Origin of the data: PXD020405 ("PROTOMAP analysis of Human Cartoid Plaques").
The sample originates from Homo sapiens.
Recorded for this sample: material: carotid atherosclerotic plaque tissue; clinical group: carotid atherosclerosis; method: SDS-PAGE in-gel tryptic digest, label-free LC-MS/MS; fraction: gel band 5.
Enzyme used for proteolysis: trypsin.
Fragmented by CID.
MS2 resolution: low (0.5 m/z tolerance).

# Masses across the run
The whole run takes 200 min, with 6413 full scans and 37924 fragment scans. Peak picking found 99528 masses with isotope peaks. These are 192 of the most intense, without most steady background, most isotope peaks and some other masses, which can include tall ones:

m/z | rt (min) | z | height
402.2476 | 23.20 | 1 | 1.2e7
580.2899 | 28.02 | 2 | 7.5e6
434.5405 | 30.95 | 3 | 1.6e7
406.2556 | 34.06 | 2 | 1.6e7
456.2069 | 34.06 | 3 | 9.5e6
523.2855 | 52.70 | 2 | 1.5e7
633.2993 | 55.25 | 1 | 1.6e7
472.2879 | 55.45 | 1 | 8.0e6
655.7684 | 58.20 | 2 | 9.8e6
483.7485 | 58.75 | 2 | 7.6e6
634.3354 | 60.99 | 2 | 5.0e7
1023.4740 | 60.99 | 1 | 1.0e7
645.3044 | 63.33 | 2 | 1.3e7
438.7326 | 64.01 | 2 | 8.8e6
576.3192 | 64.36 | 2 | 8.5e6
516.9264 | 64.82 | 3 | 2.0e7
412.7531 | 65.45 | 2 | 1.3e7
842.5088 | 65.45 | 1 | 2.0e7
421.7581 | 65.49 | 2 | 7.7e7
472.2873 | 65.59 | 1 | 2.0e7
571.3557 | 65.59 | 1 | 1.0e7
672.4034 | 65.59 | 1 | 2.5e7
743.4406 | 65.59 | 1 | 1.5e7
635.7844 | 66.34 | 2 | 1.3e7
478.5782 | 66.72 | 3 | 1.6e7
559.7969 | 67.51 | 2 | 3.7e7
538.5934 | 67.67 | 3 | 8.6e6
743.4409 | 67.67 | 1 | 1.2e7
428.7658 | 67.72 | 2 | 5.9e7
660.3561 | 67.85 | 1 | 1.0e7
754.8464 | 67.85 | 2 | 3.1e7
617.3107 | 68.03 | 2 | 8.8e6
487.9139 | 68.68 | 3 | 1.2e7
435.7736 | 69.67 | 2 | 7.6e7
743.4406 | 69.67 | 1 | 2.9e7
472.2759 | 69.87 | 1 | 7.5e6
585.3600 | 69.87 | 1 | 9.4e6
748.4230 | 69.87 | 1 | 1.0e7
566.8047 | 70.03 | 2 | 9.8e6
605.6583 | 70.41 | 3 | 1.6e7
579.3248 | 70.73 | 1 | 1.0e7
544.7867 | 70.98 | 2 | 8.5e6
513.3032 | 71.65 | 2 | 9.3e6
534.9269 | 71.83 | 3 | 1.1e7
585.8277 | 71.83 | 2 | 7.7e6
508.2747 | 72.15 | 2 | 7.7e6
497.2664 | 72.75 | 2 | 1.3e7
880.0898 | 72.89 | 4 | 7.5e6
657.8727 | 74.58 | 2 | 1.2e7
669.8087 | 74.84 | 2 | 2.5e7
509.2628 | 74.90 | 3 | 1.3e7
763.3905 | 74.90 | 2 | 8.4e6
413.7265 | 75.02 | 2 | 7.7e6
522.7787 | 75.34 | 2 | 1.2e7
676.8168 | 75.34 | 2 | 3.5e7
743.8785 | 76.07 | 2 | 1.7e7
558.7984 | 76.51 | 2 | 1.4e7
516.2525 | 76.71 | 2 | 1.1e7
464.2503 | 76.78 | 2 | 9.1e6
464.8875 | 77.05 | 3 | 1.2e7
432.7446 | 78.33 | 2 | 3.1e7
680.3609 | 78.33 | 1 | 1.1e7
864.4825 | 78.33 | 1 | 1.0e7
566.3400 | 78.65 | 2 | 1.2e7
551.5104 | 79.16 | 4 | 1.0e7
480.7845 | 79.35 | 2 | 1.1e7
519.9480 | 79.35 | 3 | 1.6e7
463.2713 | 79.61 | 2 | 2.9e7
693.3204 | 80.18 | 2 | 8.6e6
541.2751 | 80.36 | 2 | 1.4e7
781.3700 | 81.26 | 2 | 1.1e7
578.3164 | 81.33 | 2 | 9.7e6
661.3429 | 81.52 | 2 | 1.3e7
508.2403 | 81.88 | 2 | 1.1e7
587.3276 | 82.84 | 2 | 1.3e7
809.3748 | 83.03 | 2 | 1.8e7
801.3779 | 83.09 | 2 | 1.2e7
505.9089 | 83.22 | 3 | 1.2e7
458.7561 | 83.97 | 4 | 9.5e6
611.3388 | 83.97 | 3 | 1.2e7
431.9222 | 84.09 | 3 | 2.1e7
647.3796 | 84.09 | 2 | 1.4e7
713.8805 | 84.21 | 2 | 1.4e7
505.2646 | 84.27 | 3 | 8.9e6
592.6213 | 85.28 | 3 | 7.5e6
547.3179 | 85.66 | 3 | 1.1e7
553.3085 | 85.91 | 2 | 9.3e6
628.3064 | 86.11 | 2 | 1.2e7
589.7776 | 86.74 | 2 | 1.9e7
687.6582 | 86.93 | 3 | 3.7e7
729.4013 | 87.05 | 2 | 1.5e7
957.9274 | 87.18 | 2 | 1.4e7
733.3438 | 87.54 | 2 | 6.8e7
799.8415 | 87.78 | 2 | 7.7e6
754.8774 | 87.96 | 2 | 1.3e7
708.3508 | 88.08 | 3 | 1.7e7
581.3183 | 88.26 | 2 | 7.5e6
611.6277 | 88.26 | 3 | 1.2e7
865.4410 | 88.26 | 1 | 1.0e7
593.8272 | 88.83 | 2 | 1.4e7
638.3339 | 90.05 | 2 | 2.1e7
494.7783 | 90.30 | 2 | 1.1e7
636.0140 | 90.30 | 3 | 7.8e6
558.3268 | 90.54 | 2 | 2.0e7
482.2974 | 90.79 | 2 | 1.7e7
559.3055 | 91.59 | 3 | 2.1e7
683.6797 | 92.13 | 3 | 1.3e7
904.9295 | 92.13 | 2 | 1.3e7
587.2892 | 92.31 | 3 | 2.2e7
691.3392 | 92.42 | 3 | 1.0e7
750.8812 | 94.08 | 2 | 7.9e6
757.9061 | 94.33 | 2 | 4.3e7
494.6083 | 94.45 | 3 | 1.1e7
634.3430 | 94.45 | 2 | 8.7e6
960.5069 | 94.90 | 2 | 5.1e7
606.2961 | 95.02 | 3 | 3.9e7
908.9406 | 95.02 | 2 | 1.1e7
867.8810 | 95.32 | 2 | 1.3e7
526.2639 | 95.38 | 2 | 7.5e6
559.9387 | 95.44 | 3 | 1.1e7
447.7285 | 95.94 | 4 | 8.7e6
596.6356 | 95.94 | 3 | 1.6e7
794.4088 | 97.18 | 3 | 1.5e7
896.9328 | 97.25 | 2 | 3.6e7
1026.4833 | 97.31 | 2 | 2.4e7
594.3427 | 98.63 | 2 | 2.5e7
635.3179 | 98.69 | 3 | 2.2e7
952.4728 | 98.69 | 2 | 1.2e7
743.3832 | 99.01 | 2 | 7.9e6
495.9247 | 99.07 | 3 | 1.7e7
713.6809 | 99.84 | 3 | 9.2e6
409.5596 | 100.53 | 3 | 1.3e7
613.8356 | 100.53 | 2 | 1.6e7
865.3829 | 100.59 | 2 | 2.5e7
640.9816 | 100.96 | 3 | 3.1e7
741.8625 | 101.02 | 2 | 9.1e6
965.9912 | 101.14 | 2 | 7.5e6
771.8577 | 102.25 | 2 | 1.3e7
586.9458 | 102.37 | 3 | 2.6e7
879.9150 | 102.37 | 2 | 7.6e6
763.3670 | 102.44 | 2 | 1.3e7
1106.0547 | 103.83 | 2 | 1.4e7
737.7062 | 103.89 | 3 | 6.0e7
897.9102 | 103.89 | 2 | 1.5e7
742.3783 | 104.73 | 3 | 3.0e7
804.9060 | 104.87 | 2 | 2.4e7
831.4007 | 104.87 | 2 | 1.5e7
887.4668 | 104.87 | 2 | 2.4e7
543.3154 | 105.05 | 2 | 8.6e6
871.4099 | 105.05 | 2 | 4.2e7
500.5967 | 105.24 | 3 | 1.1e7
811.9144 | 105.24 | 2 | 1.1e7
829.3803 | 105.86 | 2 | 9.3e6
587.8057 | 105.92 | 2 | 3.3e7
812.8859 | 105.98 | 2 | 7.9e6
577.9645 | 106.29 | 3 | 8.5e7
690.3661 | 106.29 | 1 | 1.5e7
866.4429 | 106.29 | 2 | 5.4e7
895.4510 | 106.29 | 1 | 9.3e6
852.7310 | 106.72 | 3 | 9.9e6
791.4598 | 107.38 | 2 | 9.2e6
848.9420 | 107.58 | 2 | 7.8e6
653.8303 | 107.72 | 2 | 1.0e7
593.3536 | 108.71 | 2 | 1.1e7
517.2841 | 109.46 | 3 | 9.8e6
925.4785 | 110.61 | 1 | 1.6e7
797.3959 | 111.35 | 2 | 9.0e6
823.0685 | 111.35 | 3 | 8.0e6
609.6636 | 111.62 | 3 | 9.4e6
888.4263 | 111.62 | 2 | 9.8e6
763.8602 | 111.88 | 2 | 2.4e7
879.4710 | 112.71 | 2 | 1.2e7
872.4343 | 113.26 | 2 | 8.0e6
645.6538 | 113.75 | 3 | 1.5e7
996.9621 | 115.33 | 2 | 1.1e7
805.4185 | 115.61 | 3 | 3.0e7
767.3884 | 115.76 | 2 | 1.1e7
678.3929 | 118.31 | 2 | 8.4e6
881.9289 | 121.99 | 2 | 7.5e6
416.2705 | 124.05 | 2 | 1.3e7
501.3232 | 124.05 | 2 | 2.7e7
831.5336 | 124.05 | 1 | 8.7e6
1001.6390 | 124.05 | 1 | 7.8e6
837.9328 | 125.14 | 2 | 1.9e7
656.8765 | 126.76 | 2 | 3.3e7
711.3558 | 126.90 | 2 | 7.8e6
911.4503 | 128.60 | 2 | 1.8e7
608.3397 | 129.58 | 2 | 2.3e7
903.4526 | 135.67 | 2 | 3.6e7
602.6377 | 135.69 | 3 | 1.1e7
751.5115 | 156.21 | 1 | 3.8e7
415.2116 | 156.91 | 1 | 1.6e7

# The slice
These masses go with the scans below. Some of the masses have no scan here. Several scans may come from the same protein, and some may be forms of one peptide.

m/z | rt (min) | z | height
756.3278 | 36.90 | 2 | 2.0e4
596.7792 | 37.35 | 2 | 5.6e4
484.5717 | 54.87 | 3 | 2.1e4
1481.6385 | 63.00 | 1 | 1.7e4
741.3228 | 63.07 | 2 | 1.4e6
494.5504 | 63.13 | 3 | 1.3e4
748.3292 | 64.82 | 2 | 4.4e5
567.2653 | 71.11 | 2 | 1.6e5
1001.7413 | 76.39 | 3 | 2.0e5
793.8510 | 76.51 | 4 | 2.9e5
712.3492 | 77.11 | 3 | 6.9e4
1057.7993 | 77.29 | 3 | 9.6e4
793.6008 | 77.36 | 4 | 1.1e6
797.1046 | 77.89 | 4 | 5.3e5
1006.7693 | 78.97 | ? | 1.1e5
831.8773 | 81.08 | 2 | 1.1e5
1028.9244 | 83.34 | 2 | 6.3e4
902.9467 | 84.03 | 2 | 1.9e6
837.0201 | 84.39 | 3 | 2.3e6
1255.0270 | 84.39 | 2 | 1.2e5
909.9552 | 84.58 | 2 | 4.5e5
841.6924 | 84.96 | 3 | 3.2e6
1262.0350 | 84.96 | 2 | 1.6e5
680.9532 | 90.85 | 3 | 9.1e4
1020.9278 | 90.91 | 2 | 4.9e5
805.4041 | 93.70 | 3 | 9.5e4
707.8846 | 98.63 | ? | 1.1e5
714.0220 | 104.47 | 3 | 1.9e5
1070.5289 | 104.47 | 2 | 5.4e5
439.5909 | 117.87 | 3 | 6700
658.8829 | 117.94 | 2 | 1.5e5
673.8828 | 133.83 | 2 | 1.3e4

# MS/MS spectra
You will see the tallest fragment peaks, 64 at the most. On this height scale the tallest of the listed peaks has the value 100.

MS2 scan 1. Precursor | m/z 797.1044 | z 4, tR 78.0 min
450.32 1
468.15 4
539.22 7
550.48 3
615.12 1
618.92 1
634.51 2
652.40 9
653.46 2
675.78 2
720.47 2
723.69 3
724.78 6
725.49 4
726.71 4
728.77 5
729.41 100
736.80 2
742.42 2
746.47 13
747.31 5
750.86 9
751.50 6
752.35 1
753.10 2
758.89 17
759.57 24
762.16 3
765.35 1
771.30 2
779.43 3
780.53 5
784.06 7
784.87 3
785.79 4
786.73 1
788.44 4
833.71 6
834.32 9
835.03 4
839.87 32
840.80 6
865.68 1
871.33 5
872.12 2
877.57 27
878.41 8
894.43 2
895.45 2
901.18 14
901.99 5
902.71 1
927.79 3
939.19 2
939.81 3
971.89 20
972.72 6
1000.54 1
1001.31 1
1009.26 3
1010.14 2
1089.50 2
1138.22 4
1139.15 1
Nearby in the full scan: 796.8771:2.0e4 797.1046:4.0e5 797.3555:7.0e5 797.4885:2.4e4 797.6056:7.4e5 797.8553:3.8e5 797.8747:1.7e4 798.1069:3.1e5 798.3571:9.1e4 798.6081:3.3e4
Identified fragments: none made
Top candidate: no confident match

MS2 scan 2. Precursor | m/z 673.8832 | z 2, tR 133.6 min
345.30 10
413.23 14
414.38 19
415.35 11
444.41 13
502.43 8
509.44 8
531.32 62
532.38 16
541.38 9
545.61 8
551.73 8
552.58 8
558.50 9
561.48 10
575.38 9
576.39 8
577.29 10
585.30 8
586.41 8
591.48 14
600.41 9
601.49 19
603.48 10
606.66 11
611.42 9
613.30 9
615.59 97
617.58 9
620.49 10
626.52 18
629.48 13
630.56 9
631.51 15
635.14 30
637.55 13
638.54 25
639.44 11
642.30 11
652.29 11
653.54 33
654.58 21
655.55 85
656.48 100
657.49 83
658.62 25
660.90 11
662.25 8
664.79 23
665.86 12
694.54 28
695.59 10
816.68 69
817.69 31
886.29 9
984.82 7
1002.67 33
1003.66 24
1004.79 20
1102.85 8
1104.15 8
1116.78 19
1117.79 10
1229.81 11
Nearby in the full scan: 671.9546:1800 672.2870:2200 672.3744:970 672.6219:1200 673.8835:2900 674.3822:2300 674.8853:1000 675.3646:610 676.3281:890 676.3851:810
Identified fragments: y3 345.30; y4 444.41; y5 531.32; y6 694.54; b6 653.54; b7 816.68; b9 1002.67; b10 1116.78; b11 1229.81; b9-H2O 984.82; y5 iso1 532.38; y6 iso1 695.59; b7 iso1 817.69; b9 iso1 1003.66; b10 iso1 1117.79
Top candidate: LIPDTLYSVNLV
Match confidence: 0.99

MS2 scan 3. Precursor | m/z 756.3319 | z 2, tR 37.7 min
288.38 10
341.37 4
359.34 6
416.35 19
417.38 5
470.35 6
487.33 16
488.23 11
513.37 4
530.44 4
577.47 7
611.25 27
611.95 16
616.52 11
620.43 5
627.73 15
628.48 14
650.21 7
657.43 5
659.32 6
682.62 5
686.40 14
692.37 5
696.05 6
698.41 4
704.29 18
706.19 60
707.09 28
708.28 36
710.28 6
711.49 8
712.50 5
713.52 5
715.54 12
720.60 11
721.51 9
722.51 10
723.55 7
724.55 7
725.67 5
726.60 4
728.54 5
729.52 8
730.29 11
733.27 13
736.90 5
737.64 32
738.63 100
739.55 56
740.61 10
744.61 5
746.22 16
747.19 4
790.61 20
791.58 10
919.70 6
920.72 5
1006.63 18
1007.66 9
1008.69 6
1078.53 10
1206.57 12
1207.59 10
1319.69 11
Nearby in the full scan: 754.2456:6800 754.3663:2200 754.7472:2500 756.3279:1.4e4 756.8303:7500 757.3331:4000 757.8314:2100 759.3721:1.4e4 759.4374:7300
Identified fragments: y2 288.38; y4 416.35; y5 487.33; y6 616.52; y7 790.61; y8 919.70; y9 1006.63; y10^2 577.47; b6 722.51; y5-NH3 470.35; b9-H2O 1078.53; b11-H2O 1206.57; b12-H2O 1319.69; y4 iso1 417.38; y7 iso1 791.58; y8 iso1 920.72; y9 iso1 1007.66
Top candidate: EQTM[Oxidation]SEC[Propionamide]EAGALR
Match confidence: 0.90

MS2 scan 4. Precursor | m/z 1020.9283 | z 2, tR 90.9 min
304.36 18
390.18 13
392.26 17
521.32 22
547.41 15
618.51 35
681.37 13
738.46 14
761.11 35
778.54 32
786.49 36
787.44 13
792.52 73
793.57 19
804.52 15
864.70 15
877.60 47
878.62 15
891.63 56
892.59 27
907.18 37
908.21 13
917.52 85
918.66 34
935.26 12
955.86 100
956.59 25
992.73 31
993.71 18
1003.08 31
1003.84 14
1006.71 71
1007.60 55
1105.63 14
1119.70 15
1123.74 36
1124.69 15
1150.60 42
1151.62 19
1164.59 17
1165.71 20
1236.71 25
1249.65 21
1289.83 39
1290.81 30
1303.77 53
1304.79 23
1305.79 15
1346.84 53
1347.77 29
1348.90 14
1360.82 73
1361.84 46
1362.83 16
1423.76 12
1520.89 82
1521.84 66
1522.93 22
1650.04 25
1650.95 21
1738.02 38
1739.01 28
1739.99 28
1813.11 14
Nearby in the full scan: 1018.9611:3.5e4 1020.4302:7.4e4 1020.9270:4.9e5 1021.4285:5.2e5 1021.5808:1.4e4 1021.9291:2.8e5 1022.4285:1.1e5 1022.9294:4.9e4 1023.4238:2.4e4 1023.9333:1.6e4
Identified fragments: y2 304.36; y4 547.41; y5 618.51; y6 792.52; y7 891.63; y8 1006.71; y9 1119.70; y11 1303.77; y12 1360.82; y13 1520.89; y13^2 761.11; y14 1650.04; y15 1813.11; y15^2 907.18; y16^2 955.86; b3 392.26; b4 521.32; b5 681.37; b6 738.46; b10 1150.60; b11 1249.65; b12 1423.76; b15 1738.02; y6 iso1 793.57; y7 iso1 892.59; y8 iso1 1007.60; b10 iso1 1151.62; y11 iso1 1304.79; y12 iso1 1361.84; y13 iso1 1521.84; y14 iso1 1650.95; b15 iso1 1739.01
Top candidate: MPYEC[Carbamidomethyl]GPSLDVC[Propionamide]AQDER
Match confidence: 0.90

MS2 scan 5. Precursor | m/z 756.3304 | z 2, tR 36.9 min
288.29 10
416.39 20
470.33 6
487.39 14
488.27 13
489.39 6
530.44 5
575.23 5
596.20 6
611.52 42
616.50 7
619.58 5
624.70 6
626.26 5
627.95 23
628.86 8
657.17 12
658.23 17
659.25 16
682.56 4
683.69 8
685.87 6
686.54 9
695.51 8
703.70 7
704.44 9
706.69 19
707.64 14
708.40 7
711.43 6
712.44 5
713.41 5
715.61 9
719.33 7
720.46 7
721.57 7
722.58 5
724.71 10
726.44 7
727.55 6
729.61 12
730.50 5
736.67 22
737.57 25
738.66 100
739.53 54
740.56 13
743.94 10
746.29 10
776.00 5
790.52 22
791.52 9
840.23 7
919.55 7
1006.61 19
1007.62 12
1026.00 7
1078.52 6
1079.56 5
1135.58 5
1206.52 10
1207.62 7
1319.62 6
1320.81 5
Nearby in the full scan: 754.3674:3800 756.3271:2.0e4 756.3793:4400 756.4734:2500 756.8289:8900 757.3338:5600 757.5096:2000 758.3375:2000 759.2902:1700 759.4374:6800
The same precursor as scan 3. A modification may sit on another residue here, which would move the fragments between the two sites. The peaks in common include that scan's y2, y4, y5, y7, y8 and y9.
Identified fragments: y2 288.29; y4 416.39; y5 487.39; y7 790.52; y8 919.55; y9 1006.61; y11^2 627.95; y5-NH3 470.33; b5-H2O 575.23; b6-H2O 704.44; b9-H2O 1078.52; b11-H2O 1206.52; b12-H2O 1319.62; y7 iso1 791.52; y9 iso1 1007.62; b12-H2O iso1 1320.81
Top candidate: EQTM[Oxidation]SEC[Carbamidomethyl]E[Methyl]AGALR
Match confidence: 0.55
Other candidates: EQTM[Oxidation]SE[Methyl]C[Carbamidomethyl]EAGALR, probability 0.35
Too few site-determining ions to place the modification firmly.

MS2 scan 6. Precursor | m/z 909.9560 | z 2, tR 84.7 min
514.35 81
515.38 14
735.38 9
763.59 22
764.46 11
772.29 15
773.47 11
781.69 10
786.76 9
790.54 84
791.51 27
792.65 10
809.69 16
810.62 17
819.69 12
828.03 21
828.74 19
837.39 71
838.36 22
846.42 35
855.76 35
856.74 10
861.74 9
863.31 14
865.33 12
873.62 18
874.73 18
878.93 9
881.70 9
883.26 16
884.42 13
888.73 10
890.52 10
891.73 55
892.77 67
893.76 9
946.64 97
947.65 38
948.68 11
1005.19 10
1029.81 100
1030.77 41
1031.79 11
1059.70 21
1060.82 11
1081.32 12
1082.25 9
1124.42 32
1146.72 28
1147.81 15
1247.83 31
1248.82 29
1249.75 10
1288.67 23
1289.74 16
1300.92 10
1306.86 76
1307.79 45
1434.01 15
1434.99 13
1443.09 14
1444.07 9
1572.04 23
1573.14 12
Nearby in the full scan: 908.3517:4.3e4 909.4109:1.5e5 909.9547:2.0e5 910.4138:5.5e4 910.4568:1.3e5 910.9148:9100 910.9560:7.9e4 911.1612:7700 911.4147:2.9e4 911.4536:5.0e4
Identified fragments: y7 790.54; y8 946.64; y9 1059.70; y10 1146.72; y11 1247.83; y13 1434.01; y16^2 881.70; b9 873.62; b10 1029.81; b12 1300.92; b15 1572.04; b15^2 786.76; b16^2 837.39; y7 iso1 791.51; y8 iso1 947.65; b10 iso1 1030.77; y9 iso1 1060.82; y10 iso1 1147.81; y11 iso1 1248.82; y13 iso1 1434.99; b15 iso1 1573.14
Top candidate: GQSISVTSIRPC[Propionamide]AAETQ
Match confidence: 0.70
Other candidates: anything else, probability 0.30

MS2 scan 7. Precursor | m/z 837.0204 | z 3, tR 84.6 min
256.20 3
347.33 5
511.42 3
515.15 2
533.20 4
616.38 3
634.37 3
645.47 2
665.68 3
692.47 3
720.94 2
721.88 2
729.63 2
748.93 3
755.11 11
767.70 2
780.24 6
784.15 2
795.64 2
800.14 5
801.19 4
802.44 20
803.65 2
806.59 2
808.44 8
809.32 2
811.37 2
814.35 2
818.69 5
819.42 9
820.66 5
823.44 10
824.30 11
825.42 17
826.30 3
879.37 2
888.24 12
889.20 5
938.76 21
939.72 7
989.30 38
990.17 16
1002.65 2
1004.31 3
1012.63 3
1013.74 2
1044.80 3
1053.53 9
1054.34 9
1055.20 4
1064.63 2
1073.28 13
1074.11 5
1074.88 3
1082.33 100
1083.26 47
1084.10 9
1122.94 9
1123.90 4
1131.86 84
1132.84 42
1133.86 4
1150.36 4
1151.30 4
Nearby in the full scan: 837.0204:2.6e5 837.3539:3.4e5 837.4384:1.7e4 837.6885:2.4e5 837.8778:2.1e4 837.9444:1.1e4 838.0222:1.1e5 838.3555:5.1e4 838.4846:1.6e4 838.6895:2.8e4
Identified fragments: y13^2 823.44; y14^2 888.24; y15^2 938.76; y16^2 989.30; y17^2 1053.53; y18^2 1082.33; y19^2 1131.86; y19^3 755.11; b3 347.33; b5 533.20; b6 634.37; y18-H2O^2 or y18-NH3^2 1073.28; y19-NH3^2 or y19-H2O^2 1122.94
Top candidate: SC[Carbamidomethyl]VGETTESTQC[Carbamidomethyl]EDEELEHLR
Match confidence: 0.99

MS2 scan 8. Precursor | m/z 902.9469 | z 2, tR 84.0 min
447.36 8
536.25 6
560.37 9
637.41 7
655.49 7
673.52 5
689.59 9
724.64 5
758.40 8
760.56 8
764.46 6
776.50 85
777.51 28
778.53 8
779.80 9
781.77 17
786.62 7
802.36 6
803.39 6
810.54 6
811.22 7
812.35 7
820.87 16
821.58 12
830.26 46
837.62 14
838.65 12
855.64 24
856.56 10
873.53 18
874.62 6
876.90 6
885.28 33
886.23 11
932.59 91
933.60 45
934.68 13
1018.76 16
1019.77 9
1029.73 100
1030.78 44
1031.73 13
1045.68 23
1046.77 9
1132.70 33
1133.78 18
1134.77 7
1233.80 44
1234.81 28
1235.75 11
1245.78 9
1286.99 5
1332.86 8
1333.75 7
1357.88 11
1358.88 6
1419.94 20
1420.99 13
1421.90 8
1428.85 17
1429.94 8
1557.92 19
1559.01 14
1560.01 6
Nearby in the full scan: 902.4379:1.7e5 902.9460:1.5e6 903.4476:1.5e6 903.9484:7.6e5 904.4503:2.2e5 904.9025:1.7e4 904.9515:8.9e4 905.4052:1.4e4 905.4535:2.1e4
Identified fragments: y7 776.50; y8 932.59; y9 1045.68; y10 1132.70; y11 1233.80; y12 1332.86; y13 1419.94; y15^2 810.54; b7 673.52; b8 760.56; b9 873.53; b10 1029.73; b12 1286.99; b13 1357.88; b14 1428.85; b15 1557.92; b16^2 830.26; y7-H2O 758.40; b7-H2O 655.49; b9-H2O 855.64; y7 iso1 777.51; y8 iso1 933.60; b10 iso1 1030.78; y9 iso1 1046.77; y10 iso1 1133.78; y11 iso1 1234.81; y12 iso1 1333.75; b13 iso1 1358.88; y13 iso1 1420.99; b14 iso1 1429.94; b15 iso1 1559.01
Top candidate: GQSISVTSIRPC[Carbamidomethyl]AAETQ
Match confidence: 0.99

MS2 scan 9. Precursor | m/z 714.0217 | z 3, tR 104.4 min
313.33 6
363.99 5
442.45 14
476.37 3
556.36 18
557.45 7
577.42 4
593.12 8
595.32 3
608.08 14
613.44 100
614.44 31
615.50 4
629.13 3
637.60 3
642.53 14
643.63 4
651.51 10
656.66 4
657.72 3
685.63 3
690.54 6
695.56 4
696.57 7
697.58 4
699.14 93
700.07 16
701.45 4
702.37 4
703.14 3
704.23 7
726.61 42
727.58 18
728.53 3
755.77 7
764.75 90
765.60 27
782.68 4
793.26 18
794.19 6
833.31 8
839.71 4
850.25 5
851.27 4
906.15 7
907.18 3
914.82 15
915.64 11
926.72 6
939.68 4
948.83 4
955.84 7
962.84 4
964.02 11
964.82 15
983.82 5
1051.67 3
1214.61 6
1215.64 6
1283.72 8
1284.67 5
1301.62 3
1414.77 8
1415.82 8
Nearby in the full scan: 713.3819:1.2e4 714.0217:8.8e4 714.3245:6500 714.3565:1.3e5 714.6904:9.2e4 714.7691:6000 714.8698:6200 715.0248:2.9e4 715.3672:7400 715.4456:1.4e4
Identified fragments: y4 442.45; y5 556.36; y6 613.44; y7 726.61; y8 839.71; y9 926.72; y14^2 782.68; y16^2 914.82; y17^2 964.02; b3 313.33; b4 476.37; b5 577.42; b9 1051.67; b10 1214.61; b10^2 608.08; b11 1301.62; b11^2 651.51; b12 1414.77; b13^2 764.75; b14^2 793.26; b15^2 850.25; b18^2 983.82; b11-H2O^2 642.53; b12-H2O^2 699.14; y5 iso1 557.45; y6 iso1 614.44; y7 iso1 727.58; b12 iso1 1415.82
Top candidate: NVVYTC[Carbamidomethyl]NE[Methyl]GYSLIGNPVAR
Match confidence: 0.85
Other candidates: anything else, probability 0.15

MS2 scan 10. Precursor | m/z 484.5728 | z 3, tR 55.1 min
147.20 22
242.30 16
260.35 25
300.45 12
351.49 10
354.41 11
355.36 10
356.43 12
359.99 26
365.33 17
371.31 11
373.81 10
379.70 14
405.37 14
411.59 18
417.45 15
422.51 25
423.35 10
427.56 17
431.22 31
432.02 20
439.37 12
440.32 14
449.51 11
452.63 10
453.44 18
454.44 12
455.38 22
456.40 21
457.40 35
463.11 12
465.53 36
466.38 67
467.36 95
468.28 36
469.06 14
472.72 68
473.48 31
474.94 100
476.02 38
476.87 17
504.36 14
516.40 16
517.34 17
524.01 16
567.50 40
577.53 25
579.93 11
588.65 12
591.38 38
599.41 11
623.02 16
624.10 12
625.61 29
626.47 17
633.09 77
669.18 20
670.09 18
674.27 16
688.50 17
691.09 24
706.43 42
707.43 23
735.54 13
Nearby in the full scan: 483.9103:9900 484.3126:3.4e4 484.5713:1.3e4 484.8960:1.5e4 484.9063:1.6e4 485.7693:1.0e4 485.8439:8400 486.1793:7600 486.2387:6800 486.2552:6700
Identified fragments: y1 147.20; y3 405.37; y4 504.36; y5 591.38; y6 706.43; y7^2 427.56; b2 242.30; b5 599.41; b5^2 300.45; b6^2 373.81; b7^2 431.22; b8^2 474.94; y6 iso1 707.43
Top candidate: LKQNDFN[Deamidated]SVEEK
Match confidence: 0.98

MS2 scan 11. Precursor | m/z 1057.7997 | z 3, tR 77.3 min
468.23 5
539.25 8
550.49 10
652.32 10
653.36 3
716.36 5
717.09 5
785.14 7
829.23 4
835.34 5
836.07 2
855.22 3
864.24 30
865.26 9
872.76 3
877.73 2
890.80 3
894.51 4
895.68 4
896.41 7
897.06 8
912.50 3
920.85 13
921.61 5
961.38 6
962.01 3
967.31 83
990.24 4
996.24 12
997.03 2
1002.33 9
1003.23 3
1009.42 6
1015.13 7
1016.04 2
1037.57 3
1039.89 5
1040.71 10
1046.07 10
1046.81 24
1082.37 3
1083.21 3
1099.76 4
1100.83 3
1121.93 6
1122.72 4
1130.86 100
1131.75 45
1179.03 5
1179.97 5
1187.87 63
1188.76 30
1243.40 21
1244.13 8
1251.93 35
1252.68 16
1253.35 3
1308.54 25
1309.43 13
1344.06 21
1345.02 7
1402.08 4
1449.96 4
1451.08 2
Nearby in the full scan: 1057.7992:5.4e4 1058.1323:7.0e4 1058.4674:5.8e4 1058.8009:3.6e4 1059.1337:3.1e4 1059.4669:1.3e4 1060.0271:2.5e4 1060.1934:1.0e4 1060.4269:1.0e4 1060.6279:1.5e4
Identified fragments: y10^2 550.49; y14^2 785.14; y15^2 835.34; y16^2 864.24; y17^2 920.85; y18^2 1002.33; y20^2 1130.86; y21^2 1187.87; y22^2 1251.93; y23^2 1308.54; y24^2 1344.06; y27^3 996.24; b9 912.50; b10 1009.42; b22^2 1179.97; b5-H2O 468.23; b6-H2O 539.25; b7-H2O 652.32; b7-H2O iso1 653.36
Top candidate: EGSPDALQNPC[Carbamidomethyl]YIGTHGC[Carbamidomethyl]DTNAAC[Carbamidomethyl]RPGPR
Match confidence: 0.99

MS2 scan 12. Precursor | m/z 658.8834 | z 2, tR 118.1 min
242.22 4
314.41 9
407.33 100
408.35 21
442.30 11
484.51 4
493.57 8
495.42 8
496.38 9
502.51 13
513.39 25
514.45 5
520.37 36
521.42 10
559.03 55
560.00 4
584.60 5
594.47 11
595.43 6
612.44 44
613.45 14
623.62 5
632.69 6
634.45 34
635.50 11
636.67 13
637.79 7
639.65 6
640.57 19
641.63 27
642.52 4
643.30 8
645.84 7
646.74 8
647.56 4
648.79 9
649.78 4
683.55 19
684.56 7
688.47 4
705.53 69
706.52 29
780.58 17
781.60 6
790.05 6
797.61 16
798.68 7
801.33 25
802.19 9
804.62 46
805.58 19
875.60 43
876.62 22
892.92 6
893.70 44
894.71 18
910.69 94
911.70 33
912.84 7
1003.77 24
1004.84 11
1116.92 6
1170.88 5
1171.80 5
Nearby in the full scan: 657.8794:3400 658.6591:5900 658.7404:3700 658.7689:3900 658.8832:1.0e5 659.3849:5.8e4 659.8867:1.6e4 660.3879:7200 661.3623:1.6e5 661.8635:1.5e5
Identified fragments: y3 407.33; y4 520.37; y5 634.45; y6 705.53; y7 804.62; y8 875.60; y9 1003.77; y10^2 559.03; b3 314.41; b4 442.30; b5 513.39; b6 612.44; b7 683.55; b8 797.61; b9 910.69; b11 1170.88; y6-NH3 688.47; b5-H2O 495.42; b5-NH3 496.38; b6-H2O 594.47; b8-NH3 780.58; y9^2 or y4-H2O 502.51; y3 iso1 408.35; b5 iso1 514.45; y4 iso1 521.42; b6 iso1 613.45; y5 iso1 635.50; b7 iso1 684.56; y6 iso1 706.52; b8-NH3 iso1 781.60; b8 iso1 798.68; y7 iso1 805.58; y8 iso1 876.62; b9 iso1 911.70; y9 iso1 1004.84
Top candidate: SLLQAVANLPYK
Match confidence: 0.99

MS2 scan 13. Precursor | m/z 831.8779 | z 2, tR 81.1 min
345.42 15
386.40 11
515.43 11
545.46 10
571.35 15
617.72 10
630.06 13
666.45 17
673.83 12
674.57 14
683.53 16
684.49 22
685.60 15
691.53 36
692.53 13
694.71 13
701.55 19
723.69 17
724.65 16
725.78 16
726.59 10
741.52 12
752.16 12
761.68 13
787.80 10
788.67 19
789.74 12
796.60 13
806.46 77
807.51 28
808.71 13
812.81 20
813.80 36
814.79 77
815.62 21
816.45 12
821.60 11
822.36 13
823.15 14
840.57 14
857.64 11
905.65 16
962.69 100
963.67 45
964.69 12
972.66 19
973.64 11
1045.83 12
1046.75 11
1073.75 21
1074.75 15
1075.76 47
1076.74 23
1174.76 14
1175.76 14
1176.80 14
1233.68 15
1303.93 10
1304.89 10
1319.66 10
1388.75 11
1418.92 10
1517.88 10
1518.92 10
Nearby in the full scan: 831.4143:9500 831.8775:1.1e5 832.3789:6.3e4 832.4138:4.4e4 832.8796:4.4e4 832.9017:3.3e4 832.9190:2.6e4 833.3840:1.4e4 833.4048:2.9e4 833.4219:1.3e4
Identified fragments: y5 691.53; y6 806.46; y7 905.65; y8 962.69; y9 1075.76; y10 1176.80; y13^2 752.16; b6 701.55; b8 857.64; b9 972.66; b12 1388.75; y3-H2O 386.40; b5-NH3 571.35; b6-H2O 683.53; b6-NH3 684.49; b7-NH3 741.52; b8-NH3 840.57; precursor-H2O^2 823.15; y5 iso1 692.53; y6 iso1 807.51; y8 iso1 963.67; b9 iso1 973.64; y9 iso1 1076.74
Top candidate: C[Carbamidomethyl]PDNTLGVDC[Propionamide]IEQK
Match confidence: 0.75
Other candidates: anything else, probability 0.25

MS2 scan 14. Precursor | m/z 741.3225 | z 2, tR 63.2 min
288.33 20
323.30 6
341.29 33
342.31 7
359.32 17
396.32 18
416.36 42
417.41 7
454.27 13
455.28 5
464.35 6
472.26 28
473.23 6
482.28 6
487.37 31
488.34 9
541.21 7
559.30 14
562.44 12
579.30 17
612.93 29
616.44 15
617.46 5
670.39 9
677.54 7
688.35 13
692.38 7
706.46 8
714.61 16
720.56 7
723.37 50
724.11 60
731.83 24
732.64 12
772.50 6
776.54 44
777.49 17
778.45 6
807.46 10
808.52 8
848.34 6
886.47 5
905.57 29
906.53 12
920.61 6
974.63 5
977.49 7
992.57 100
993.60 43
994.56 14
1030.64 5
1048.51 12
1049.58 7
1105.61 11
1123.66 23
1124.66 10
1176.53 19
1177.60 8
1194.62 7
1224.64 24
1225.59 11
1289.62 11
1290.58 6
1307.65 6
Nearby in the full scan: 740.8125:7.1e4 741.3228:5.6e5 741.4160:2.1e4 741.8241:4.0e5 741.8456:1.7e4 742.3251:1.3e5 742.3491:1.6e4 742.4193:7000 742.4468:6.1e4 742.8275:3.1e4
Relative to scan 3, this peptide measures about 30.02 Da lighter. Recurring here: scan 3's y2, y4, y5 and y6. Shifted by that mass, divided by the ion's charge: that scan's y10^2 to 562.44.
Identified fragments: y2 288.33; y4 416.36; y5 487.37; y6 616.44; y7 776.54; y8 905.57; y9 992.57; y10 1123.66; y10^2 562.44; y11 1224.64; y11^2 612.93; b6 706.46; b11 1194.62; b12 1307.65; y9-H2O 974.63; y10-H2O 1105.61; b4-H2O 472.26; b5-H2O 559.30; b6-H2O 688.35; b7-H2O 848.34; b8-H2O 977.49; b9-H2O 1048.51; b11-H2O 1176.53; b12-H2O 1289.62; b3-H2O or y3-H2O 341.29; y3 or b3 359.32; y4 iso1 417.41; y5 iso1 488.34; y6 iso1 617.46; y7 iso1 777.49; y8 iso1 906.53; y9 iso1 993.60; y10 iso1 1124.66; y11 iso1 1225.59
Top candidate: EQTMSEC[Carbamidomethyl]EAGALR
Match confidence: 0.99

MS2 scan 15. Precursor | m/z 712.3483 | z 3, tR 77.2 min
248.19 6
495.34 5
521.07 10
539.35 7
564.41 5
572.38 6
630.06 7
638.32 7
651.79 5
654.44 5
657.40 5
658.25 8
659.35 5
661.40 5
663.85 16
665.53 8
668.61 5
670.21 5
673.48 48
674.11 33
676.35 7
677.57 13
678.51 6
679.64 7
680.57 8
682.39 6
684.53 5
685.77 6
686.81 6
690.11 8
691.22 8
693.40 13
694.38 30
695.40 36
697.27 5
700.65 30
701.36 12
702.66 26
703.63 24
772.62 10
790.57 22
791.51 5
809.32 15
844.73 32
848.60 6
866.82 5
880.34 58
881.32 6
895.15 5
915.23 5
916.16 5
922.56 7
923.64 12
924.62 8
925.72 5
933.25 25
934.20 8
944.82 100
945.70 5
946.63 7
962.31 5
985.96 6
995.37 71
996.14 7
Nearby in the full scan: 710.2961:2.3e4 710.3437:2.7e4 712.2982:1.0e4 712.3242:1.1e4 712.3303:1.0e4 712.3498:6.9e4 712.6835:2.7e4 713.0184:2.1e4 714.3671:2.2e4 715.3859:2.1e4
Identified fragments: y2 248.19; y6 693.40; y7 790.57; y8 946.63; y12^2 674.11; b6 702.66; b12^2 673.48; b14^2 809.32; b15^2 844.73; b16^2 880.34; b17^2 944.82; b18^2 995.37; b5-NH3 572.38; b6-H2O 684.53; b7-NH3 or y7-H2O 772.62; y7 iso1 791.51
Top candidate: C[Carbamidomethyl]RGQSISVTSIRPC[Propionamide]AAETQ
Match confidence: 0.75
Other candidates: anything else, probability 0.25

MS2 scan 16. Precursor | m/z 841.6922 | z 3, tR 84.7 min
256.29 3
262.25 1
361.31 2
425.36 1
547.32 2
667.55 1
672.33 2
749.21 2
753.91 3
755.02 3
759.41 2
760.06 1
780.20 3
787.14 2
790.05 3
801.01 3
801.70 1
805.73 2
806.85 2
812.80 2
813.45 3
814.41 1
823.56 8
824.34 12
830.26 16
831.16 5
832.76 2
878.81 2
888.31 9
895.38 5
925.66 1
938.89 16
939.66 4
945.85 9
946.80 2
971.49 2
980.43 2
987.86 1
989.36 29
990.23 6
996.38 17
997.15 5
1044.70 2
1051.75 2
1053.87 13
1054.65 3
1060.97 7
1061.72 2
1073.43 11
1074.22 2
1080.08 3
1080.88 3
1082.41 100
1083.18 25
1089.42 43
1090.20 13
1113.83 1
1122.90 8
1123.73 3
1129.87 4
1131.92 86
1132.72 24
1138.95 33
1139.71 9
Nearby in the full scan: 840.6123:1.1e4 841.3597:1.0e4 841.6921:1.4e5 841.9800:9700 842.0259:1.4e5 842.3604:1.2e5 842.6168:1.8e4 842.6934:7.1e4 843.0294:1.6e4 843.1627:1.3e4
Against scan 7, this peptide measures about 14.02 Da heavier. Shared peaks include scan 7's y13^2, y14^2, y15^2, y16^2, y17^2, y18^2 and y19^2.
Identified fragments: y13^2 823.56; y14^2 888.31; y15^2 938.89; y16^2 989.36; y17^2 1053.87; y18^2 1082.41; y19^2 1131.92; b7 749.21; y18-NH3^2 or y18-H2O^2 1073.43; y19-H2O^2 or y19-NH3^2 1122.90
Top candidate: SC[Propionamide]VGETTESTQC[Carbamidomethyl]EDEELEHLR
Match confidence: 0.75
Other candidates: anything else, probability 0.25

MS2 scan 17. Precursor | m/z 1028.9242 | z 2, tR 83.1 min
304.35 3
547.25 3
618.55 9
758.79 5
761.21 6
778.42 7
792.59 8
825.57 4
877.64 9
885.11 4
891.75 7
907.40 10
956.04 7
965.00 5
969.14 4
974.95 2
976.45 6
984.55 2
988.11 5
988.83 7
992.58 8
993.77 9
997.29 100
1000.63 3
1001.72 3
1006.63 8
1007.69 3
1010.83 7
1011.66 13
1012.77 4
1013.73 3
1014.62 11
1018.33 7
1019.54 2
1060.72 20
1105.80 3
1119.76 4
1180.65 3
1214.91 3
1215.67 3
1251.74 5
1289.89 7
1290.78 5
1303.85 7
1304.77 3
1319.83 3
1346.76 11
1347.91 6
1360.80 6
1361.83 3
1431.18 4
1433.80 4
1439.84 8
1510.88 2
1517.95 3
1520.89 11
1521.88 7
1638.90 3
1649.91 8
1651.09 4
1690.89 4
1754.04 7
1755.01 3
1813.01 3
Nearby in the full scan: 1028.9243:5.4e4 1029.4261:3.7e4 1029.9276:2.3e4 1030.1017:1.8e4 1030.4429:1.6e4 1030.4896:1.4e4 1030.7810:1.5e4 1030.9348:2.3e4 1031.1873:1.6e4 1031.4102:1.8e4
Compared with scan 4, this peptide measures about 15.99 Da heavier. The peaks in common include scan 4's y2, y5, y13, y13^2, y14 and y15. Moved by the same mass: that scan's b12 to 1439.84, b15 to 1754.04.
Identified fragments: y2 304.35; y5 618.55; y6 778.42; y7 877.64; y8 992.58; y9 1105.80; y11 1289.89; y12 1346.76; y13 1520.89; y13^2 761.21; y14 1649.91; y14^2 825.57; y15 1813.01; b10 1180.65; b12 1439.84; b13 1510.88; b14 1638.90; b15 1754.04; a11 1251.74; y11 iso1 1290.78; y12 iso1 1347.91; y13 iso1 1521.88; y14 iso1 1651.09; b15 iso1 1755.01
Top candidate: M[Oxidation]PYEC[Propionamide]GPSLDVC[Carbamidomethyl]AQDER
Match confidence: 0.75
Other candidates: MP[Oxidation]YEC[Propionamide]GPSLDVC[Carbamidomethyl]AQDER, probability 0.10
Too few site-determining ions to place the modification firmly.

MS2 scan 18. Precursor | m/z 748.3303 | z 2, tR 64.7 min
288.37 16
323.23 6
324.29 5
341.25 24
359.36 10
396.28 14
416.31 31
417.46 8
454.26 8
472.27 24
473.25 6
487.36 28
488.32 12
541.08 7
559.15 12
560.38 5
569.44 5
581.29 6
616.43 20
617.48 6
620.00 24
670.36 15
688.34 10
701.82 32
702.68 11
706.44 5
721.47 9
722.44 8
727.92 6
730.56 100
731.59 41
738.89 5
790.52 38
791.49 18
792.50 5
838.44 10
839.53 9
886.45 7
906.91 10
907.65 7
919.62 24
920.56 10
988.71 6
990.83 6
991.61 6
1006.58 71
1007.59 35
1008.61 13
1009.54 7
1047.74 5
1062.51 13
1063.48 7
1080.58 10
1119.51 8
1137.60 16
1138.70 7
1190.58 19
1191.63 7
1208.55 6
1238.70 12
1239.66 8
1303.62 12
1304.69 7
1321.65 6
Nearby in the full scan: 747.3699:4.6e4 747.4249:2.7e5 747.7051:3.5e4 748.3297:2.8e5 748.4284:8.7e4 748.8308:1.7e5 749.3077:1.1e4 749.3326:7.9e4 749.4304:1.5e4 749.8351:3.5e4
Against scan 14, the neutral mass is about 14.02 Da heavier. Recurring here: scan 14's b6, y2, y4, y5 and y6. Shifted by that mass: scan 14's b11 to 1208.55, b12 to 1321.65, y7 to 790.52, y8 to 919.62, y9 to 1006.58.
Identified fragments: y2 288.37; y4 416.31; y5 487.36; y6 616.43; y7 790.52; y8 919.62; y9 1006.58; y10 1137.60; y10^2 569.44; y11 1238.70; y11^2 620.00; b6 706.44; b9 1080.58; b11 1208.55; b12 1321.65; y9-H2O 988.71; b3-H2O 341.25; b4-H2O 472.27; b6-H2O 688.34; b9-H2O 1062.51; b11-H2O 1190.58; b12-H2O 1303.62; y3 or b3 359.36; y4 iso1 417.46; y5 iso1 488.32; y6 iso1 617.48; y7 iso1 791.49; y8 iso1 920.56; y9 iso1 1007.59; y10 iso1 1138.70; y11 iso1 1239.66
Top candidate: EQTMSEC[Propionamide]EAGALR
Match confidence: 0.90

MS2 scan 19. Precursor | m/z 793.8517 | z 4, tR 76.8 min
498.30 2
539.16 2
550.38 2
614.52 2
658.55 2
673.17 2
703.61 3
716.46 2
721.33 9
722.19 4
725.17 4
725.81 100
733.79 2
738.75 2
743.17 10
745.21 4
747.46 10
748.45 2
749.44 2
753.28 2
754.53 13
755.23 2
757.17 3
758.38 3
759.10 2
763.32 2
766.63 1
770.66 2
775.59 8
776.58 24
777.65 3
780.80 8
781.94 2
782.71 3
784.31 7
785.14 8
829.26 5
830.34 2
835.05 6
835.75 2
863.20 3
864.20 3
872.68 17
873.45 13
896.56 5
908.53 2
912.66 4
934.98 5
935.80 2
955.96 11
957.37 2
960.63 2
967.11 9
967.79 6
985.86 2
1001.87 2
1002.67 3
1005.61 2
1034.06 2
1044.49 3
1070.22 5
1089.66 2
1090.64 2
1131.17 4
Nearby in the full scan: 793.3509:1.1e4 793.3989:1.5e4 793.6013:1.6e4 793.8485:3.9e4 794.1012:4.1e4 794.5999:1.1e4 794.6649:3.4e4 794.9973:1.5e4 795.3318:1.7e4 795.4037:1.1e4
Identified fragments: y18^2 1002.67; y20^2 1131.17; y20^3 754.53; y23^3 872.68; y26^3 967.11; y14-H2O^2 776.58
Top candidate: EGSPDALQNPC[Carbamidomethyl]YIGTHGC[Carbamidomethyl]DTN[Deamidated]AAC[Carbamidomethyl]RPGPR
Match confidence: 0.30
Other candidates: EGSPDALQNPC[Carbamidomethyl]YIGTHGC[Carbamidomethyl]DTNAAC[Carbamidomethyl]RPGPR selected as M+1, probability 0.25; EGSPDALQN[Deamidated]PC[Carbamidomethyl]YIGTHGC[Carbamidomethyl]DTNAAC[Carbamidomethyl]RPGPR, probability 0.15; EGSPDALQNPC[Carbamidomethyl]YIGTHGC[Carbamidomethyl]DTNAAC[Carbamidomethyl]R[Deamidated]PGPR, probability 0.10; anything else, probability 0.20

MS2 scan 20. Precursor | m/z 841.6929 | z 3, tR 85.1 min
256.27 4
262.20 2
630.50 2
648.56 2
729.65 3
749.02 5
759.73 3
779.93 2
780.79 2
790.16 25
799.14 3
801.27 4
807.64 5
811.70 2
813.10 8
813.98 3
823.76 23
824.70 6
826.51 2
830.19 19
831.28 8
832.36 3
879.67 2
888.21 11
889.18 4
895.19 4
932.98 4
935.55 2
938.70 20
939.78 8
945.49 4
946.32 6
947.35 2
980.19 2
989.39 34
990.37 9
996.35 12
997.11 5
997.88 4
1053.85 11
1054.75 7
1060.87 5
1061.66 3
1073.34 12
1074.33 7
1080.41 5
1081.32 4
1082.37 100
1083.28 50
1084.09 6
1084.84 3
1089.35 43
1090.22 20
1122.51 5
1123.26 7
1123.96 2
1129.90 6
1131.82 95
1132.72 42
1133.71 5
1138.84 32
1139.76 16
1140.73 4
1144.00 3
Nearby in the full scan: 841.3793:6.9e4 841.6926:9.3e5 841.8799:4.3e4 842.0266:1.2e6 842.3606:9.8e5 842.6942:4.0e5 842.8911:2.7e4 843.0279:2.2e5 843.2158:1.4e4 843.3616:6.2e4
Identified fragments: y12^2 779.93; y13^2 823.76; y14^2 888.21; y15^2 938.70; y16^2 989.39; y17^2 1053.85; y18^2 1082.37; y19^2 1131.82; b2 262.20; y18-H2O^2 or y18-NH3^2 1073.34
Top candidate: SC[Propionamide]VGETTESTQC[Carbamidomethyl]EDEELEHLR
Match confidence: 0.40
Other candidates: anything else, probability 0.60

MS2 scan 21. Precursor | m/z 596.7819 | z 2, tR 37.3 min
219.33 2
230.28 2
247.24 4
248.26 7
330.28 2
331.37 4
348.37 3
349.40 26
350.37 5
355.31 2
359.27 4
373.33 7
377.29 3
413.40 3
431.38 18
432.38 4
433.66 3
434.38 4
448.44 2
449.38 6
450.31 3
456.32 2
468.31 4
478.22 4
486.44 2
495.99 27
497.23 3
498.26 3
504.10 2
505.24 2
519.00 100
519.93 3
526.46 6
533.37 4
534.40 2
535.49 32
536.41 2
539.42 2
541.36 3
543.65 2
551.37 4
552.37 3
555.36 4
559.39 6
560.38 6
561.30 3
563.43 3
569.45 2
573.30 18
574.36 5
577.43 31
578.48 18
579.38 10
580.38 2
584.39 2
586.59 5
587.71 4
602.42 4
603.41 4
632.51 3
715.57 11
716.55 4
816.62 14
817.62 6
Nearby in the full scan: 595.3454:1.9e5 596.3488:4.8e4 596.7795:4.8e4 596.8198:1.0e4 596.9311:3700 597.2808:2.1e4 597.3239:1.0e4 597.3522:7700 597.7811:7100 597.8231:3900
Identified fragments: y6 602.42; y7 715.57; y8 816.62; y9^2 495.99; b4 478.22; y6-H2O 584.39; b5-H2O 573.30; y7-H2O^2 or a3 349.40; b5-H2O iso1 574.36; y7 iso1 716.55; y8 iso1 817.62
Top candidate: DSC[Propionamide]TLPASAEK
Match confidence: 0.90

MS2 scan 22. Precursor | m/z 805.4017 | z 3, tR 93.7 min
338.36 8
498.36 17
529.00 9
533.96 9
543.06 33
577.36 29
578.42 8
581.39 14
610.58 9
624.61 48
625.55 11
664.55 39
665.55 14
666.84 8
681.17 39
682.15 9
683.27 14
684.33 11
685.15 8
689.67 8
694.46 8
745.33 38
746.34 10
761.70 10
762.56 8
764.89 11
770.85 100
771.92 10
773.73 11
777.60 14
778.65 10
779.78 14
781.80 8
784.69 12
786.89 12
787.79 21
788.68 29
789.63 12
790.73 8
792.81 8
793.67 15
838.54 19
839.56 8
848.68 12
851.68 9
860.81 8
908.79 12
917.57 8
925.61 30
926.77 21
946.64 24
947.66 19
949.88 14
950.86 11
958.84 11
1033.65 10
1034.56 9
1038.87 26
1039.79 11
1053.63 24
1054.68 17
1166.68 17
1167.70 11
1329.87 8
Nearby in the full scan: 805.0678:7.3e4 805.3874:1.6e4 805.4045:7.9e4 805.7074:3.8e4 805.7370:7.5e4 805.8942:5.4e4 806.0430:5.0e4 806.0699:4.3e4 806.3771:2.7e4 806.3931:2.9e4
Identified fragments: y2 338.36; y5 581.39; y6 694.46; y8 838.54; y9 925.61; y10 1053.63; y11 1166.68; y12 1329.87; y14^2 784.69; y17^2 958.84; b4 498.36; b9^2 543.06; b10^2 624.61; b11^2 681.17; b12^2 745.33; b13^2 788.68; b15^2 860.81; b19^2 1038.87; b15-H2O^2 851.68; y8 iso1 839.56; y9 iso1 926.77; y10 iso1 1054.68; y11 iso1 1167.70
Top candidate: RLIDQYGTHYLQSGSLGGEYR selected as M+1
Match confidence: 0.30
Other candidates: RLIDQ[Deamidated]YGTHYLQSGSLGGEYR, probability 0.25; RLIDQYGTHYLQ[Deamidated]SGSLGGEYR, probability 0.20; anything else, probability 0.25

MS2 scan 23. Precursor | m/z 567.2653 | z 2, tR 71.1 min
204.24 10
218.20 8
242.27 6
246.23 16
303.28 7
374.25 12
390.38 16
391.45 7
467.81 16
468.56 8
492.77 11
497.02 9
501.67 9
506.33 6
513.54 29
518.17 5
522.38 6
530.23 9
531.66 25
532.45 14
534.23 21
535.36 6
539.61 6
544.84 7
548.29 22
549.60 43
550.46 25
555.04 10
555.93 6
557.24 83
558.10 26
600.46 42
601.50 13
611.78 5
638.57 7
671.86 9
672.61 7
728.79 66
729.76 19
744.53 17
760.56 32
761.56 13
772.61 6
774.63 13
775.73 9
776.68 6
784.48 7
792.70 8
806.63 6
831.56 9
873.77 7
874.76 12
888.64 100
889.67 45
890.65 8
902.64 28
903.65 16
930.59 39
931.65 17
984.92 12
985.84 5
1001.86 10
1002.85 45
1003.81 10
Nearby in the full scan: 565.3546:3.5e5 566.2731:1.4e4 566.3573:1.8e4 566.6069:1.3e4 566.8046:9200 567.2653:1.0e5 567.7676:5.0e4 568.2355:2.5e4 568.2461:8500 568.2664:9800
Identified fragments: y2 204.24; y3 390.38; y5 600.46; y6 760.56; y7 831.56; y8 888.64; b2 246.23; b3 303.28; b4 374.25; b5 534.23; b7 744.53; b8 930.59; a2 218.20; a5 506.33; b5 iso1 535.36; y5 iso1 601.50; y6 iso1 761.56; y8 iso1 889.67; b8 iso1 931.65
Top candidate: AC[Propionamide]GAC[Carbamidomethyl]PLWGK
Match confidence: 0.90

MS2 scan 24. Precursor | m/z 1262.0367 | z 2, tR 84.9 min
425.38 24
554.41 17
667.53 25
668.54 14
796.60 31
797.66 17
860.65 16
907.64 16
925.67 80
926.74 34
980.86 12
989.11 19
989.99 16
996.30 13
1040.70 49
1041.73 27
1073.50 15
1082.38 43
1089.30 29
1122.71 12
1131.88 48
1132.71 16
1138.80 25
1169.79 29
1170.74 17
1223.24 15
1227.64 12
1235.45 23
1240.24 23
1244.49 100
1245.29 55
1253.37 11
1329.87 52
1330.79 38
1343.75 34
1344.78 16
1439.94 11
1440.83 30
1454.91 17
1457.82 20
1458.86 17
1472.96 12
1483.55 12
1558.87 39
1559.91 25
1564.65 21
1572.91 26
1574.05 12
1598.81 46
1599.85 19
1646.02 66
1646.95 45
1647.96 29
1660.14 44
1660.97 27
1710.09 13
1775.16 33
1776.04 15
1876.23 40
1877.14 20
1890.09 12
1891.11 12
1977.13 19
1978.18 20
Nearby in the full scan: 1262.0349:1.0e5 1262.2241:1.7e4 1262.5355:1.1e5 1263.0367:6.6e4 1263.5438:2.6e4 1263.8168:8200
Against scan 7, the neutral mass is about 14.02 Da heavier. The peaks in common include scan 7's y16^2. Shifted by that mass, divided by the ion's charge: that scan's y18^2 to 1089.30, y19^2 to 1138.80.
Identified fragments: y3 425.38; y4 554.41; y5 667.53; y6 796.60; y7 925.67; y8 1040.70; y9 1169.79; y10 1329.87; y11 1457.82; y12 1558.87; y13 1646.02; y14 1775.16; y15 1876.23; y16 1977.13; y16^2 989.11; y18^2 1089.30; y19^2 1138.80; b14 1598.81; y7-H2O 907.64; y11-NH3 1440.83; b8-H2O 860.65; precursor-H2O^2 1253.37; y6 iso1 797.66; y7 iso1 926.74; y8 iso1 1041.73; y9 iso1 1170.74; y10 iso1 1330.79; y11 iso1 1458.86; y12 iso1 1559.91; b14 iso1 1599.85; y13 iso1 1646.95; y14 iso1 1776.04; y15 iso1 1877.14; y16 iso1 1978.18
Top candidate: SC[Carbamidomethyl]VGE[Methyl]TTESTQC[Carbamidomethyl]EDEELEHLR
Match confidence: 0.70
Other candidates: SC[Carbamidomethyl]VGETTE[Methyl]STQC[Carbamidomethyl]EDEELEHLR, probability 0.10; anything else, probability 0.20
Too few site-determining ions to place the modification firmly.

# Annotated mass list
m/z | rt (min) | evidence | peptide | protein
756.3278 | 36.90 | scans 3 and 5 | EQTM[Oxidation]SEC[Propionamide]EAGALR | C7
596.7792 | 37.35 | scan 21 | DSC[Propionamide]TLPASAEK | C7
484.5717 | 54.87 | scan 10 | LKQNDFN[Deamidated]SVEEK | C7
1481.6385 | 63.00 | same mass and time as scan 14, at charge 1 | EQTMSEC[Carbamidomethyl]EAGALR | C7
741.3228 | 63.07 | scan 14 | EQTMSEC[Carbamidomethyl]EAGALR | C7
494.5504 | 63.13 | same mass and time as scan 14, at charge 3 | EQTMSEC[Carbamidomethyl]EAGALR | C7
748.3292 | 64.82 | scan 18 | EQTMSEC[Propionamide]EAGALR | C7
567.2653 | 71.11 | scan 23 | AC[Propionamide]GAC[Carbamidomethyl]PLWGK | C7
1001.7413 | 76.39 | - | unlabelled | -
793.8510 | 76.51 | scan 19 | EGSPDALQNPC[Carbamidomethyl]YIGTHGC[Carbamidomethyl]DTN[Deamidated]AAC[Carbamidomethyl]RPGPR (only a guess) | NID1, if the peptide is right
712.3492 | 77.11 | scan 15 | C[Carbamidomethyl]RGQSISVTSIRPC[Propionamide]AAETQ (uncertain) | C7, if the peptide is right
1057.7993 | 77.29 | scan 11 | EGSPDALQNPC[Carbamidomethyl]YIGTHGC[Carbamidomethyl]DTNAAC[Carbamidomethyl]RPGPR | NID1
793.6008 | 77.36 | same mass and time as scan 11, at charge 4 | EGSPDALQNPC[Carbamidomethyl]YIGTHGC[Carbamidomethyl]DTNAAC[Carbamidomethyl]RPGPR | NID1
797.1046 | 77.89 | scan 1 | unlabelled | -
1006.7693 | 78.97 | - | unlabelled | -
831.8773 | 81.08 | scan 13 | C[Carbamidomethyl]PDNTLGVDC[Propionamide]IEQK (uncertain) | NID1, if the peptide is right
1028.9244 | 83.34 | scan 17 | M[Oxidation]PYEC[Propionamide]GPSLDVC[Carbamidomethyl]AQDER (site uncertain) | C7
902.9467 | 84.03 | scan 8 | GQSISVTSIRPC[Carbamidomethyl]AAETQ | C7
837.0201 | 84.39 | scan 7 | SC[Carbamidomethyl]VGETTESTQC[Carbamidomethyl]EDEELEHLR | C7
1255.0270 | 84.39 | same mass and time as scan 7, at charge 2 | SC[Carbamidomethyl]VGETTESTQC[Carbamidomethyl]EDEELEHLR | C7
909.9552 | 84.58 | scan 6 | GQSISVTSIRPC[Propionamide]AAETQ (uncertain) | C7, if the peptide is right
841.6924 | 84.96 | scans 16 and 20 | SC[Propionamide]VGETTESTQC[Carbamidomethyl]EDEELEHLR (uncertain) | C7, if the peptide is right
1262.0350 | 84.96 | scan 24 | SC[Carbamidomethyl]VGE[Methyl]TTESTQC[Carbamidomethyl]EDEELEHLR (uncertain) | C7, if the peptide is right
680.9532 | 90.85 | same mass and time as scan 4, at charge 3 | MPYEC[Carbamidomethyl]GPSLDVC[Propionamide]AQDER | C7
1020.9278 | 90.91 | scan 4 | MPYEC[Carbamidomethyl]GPSLDVC[Propionamide]AQDER | C7
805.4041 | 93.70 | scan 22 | RLIDQYGTHYLQSGSLGGEYR selected as M+1 (only a guess) | C7, if the peptide is right
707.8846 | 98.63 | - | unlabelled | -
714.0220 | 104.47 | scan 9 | NVVYTC[Carbamidomethyl]NE[Methyl]GYSLIGNPVAR | C7
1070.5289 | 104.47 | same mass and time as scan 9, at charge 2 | NVVYTC[Carbamidomethyl]NE[Methyl]GYSLIGNPVAR | C7
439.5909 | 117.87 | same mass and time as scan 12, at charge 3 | SLLQAVANLPYK | COL12A1
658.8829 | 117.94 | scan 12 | SLLQAVANLPYK | COL12A1
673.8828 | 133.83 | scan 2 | LIPDTLYSVNLV | COL12A1

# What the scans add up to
- Scans 2 and 12: 2 peptides of Collagen alpha-1(XII) chain (COL12A1, Q99715). These scans cover residues 1261-1272 and 1994-2005 of its 3063 residues.
- Scans 3, 4, 5, 7, 8, 9, 10, 14, 17, 18, 21 and 23: 8 peptides of Complement component C7 (C7, P10643). These scans cover residues 324-335, 534-554, 594-612, 717-733, 761-781, 812-824 and 827-843 of its 843 residues. Scans 6, 15, 16, 20, 22 and 24 may belong here too.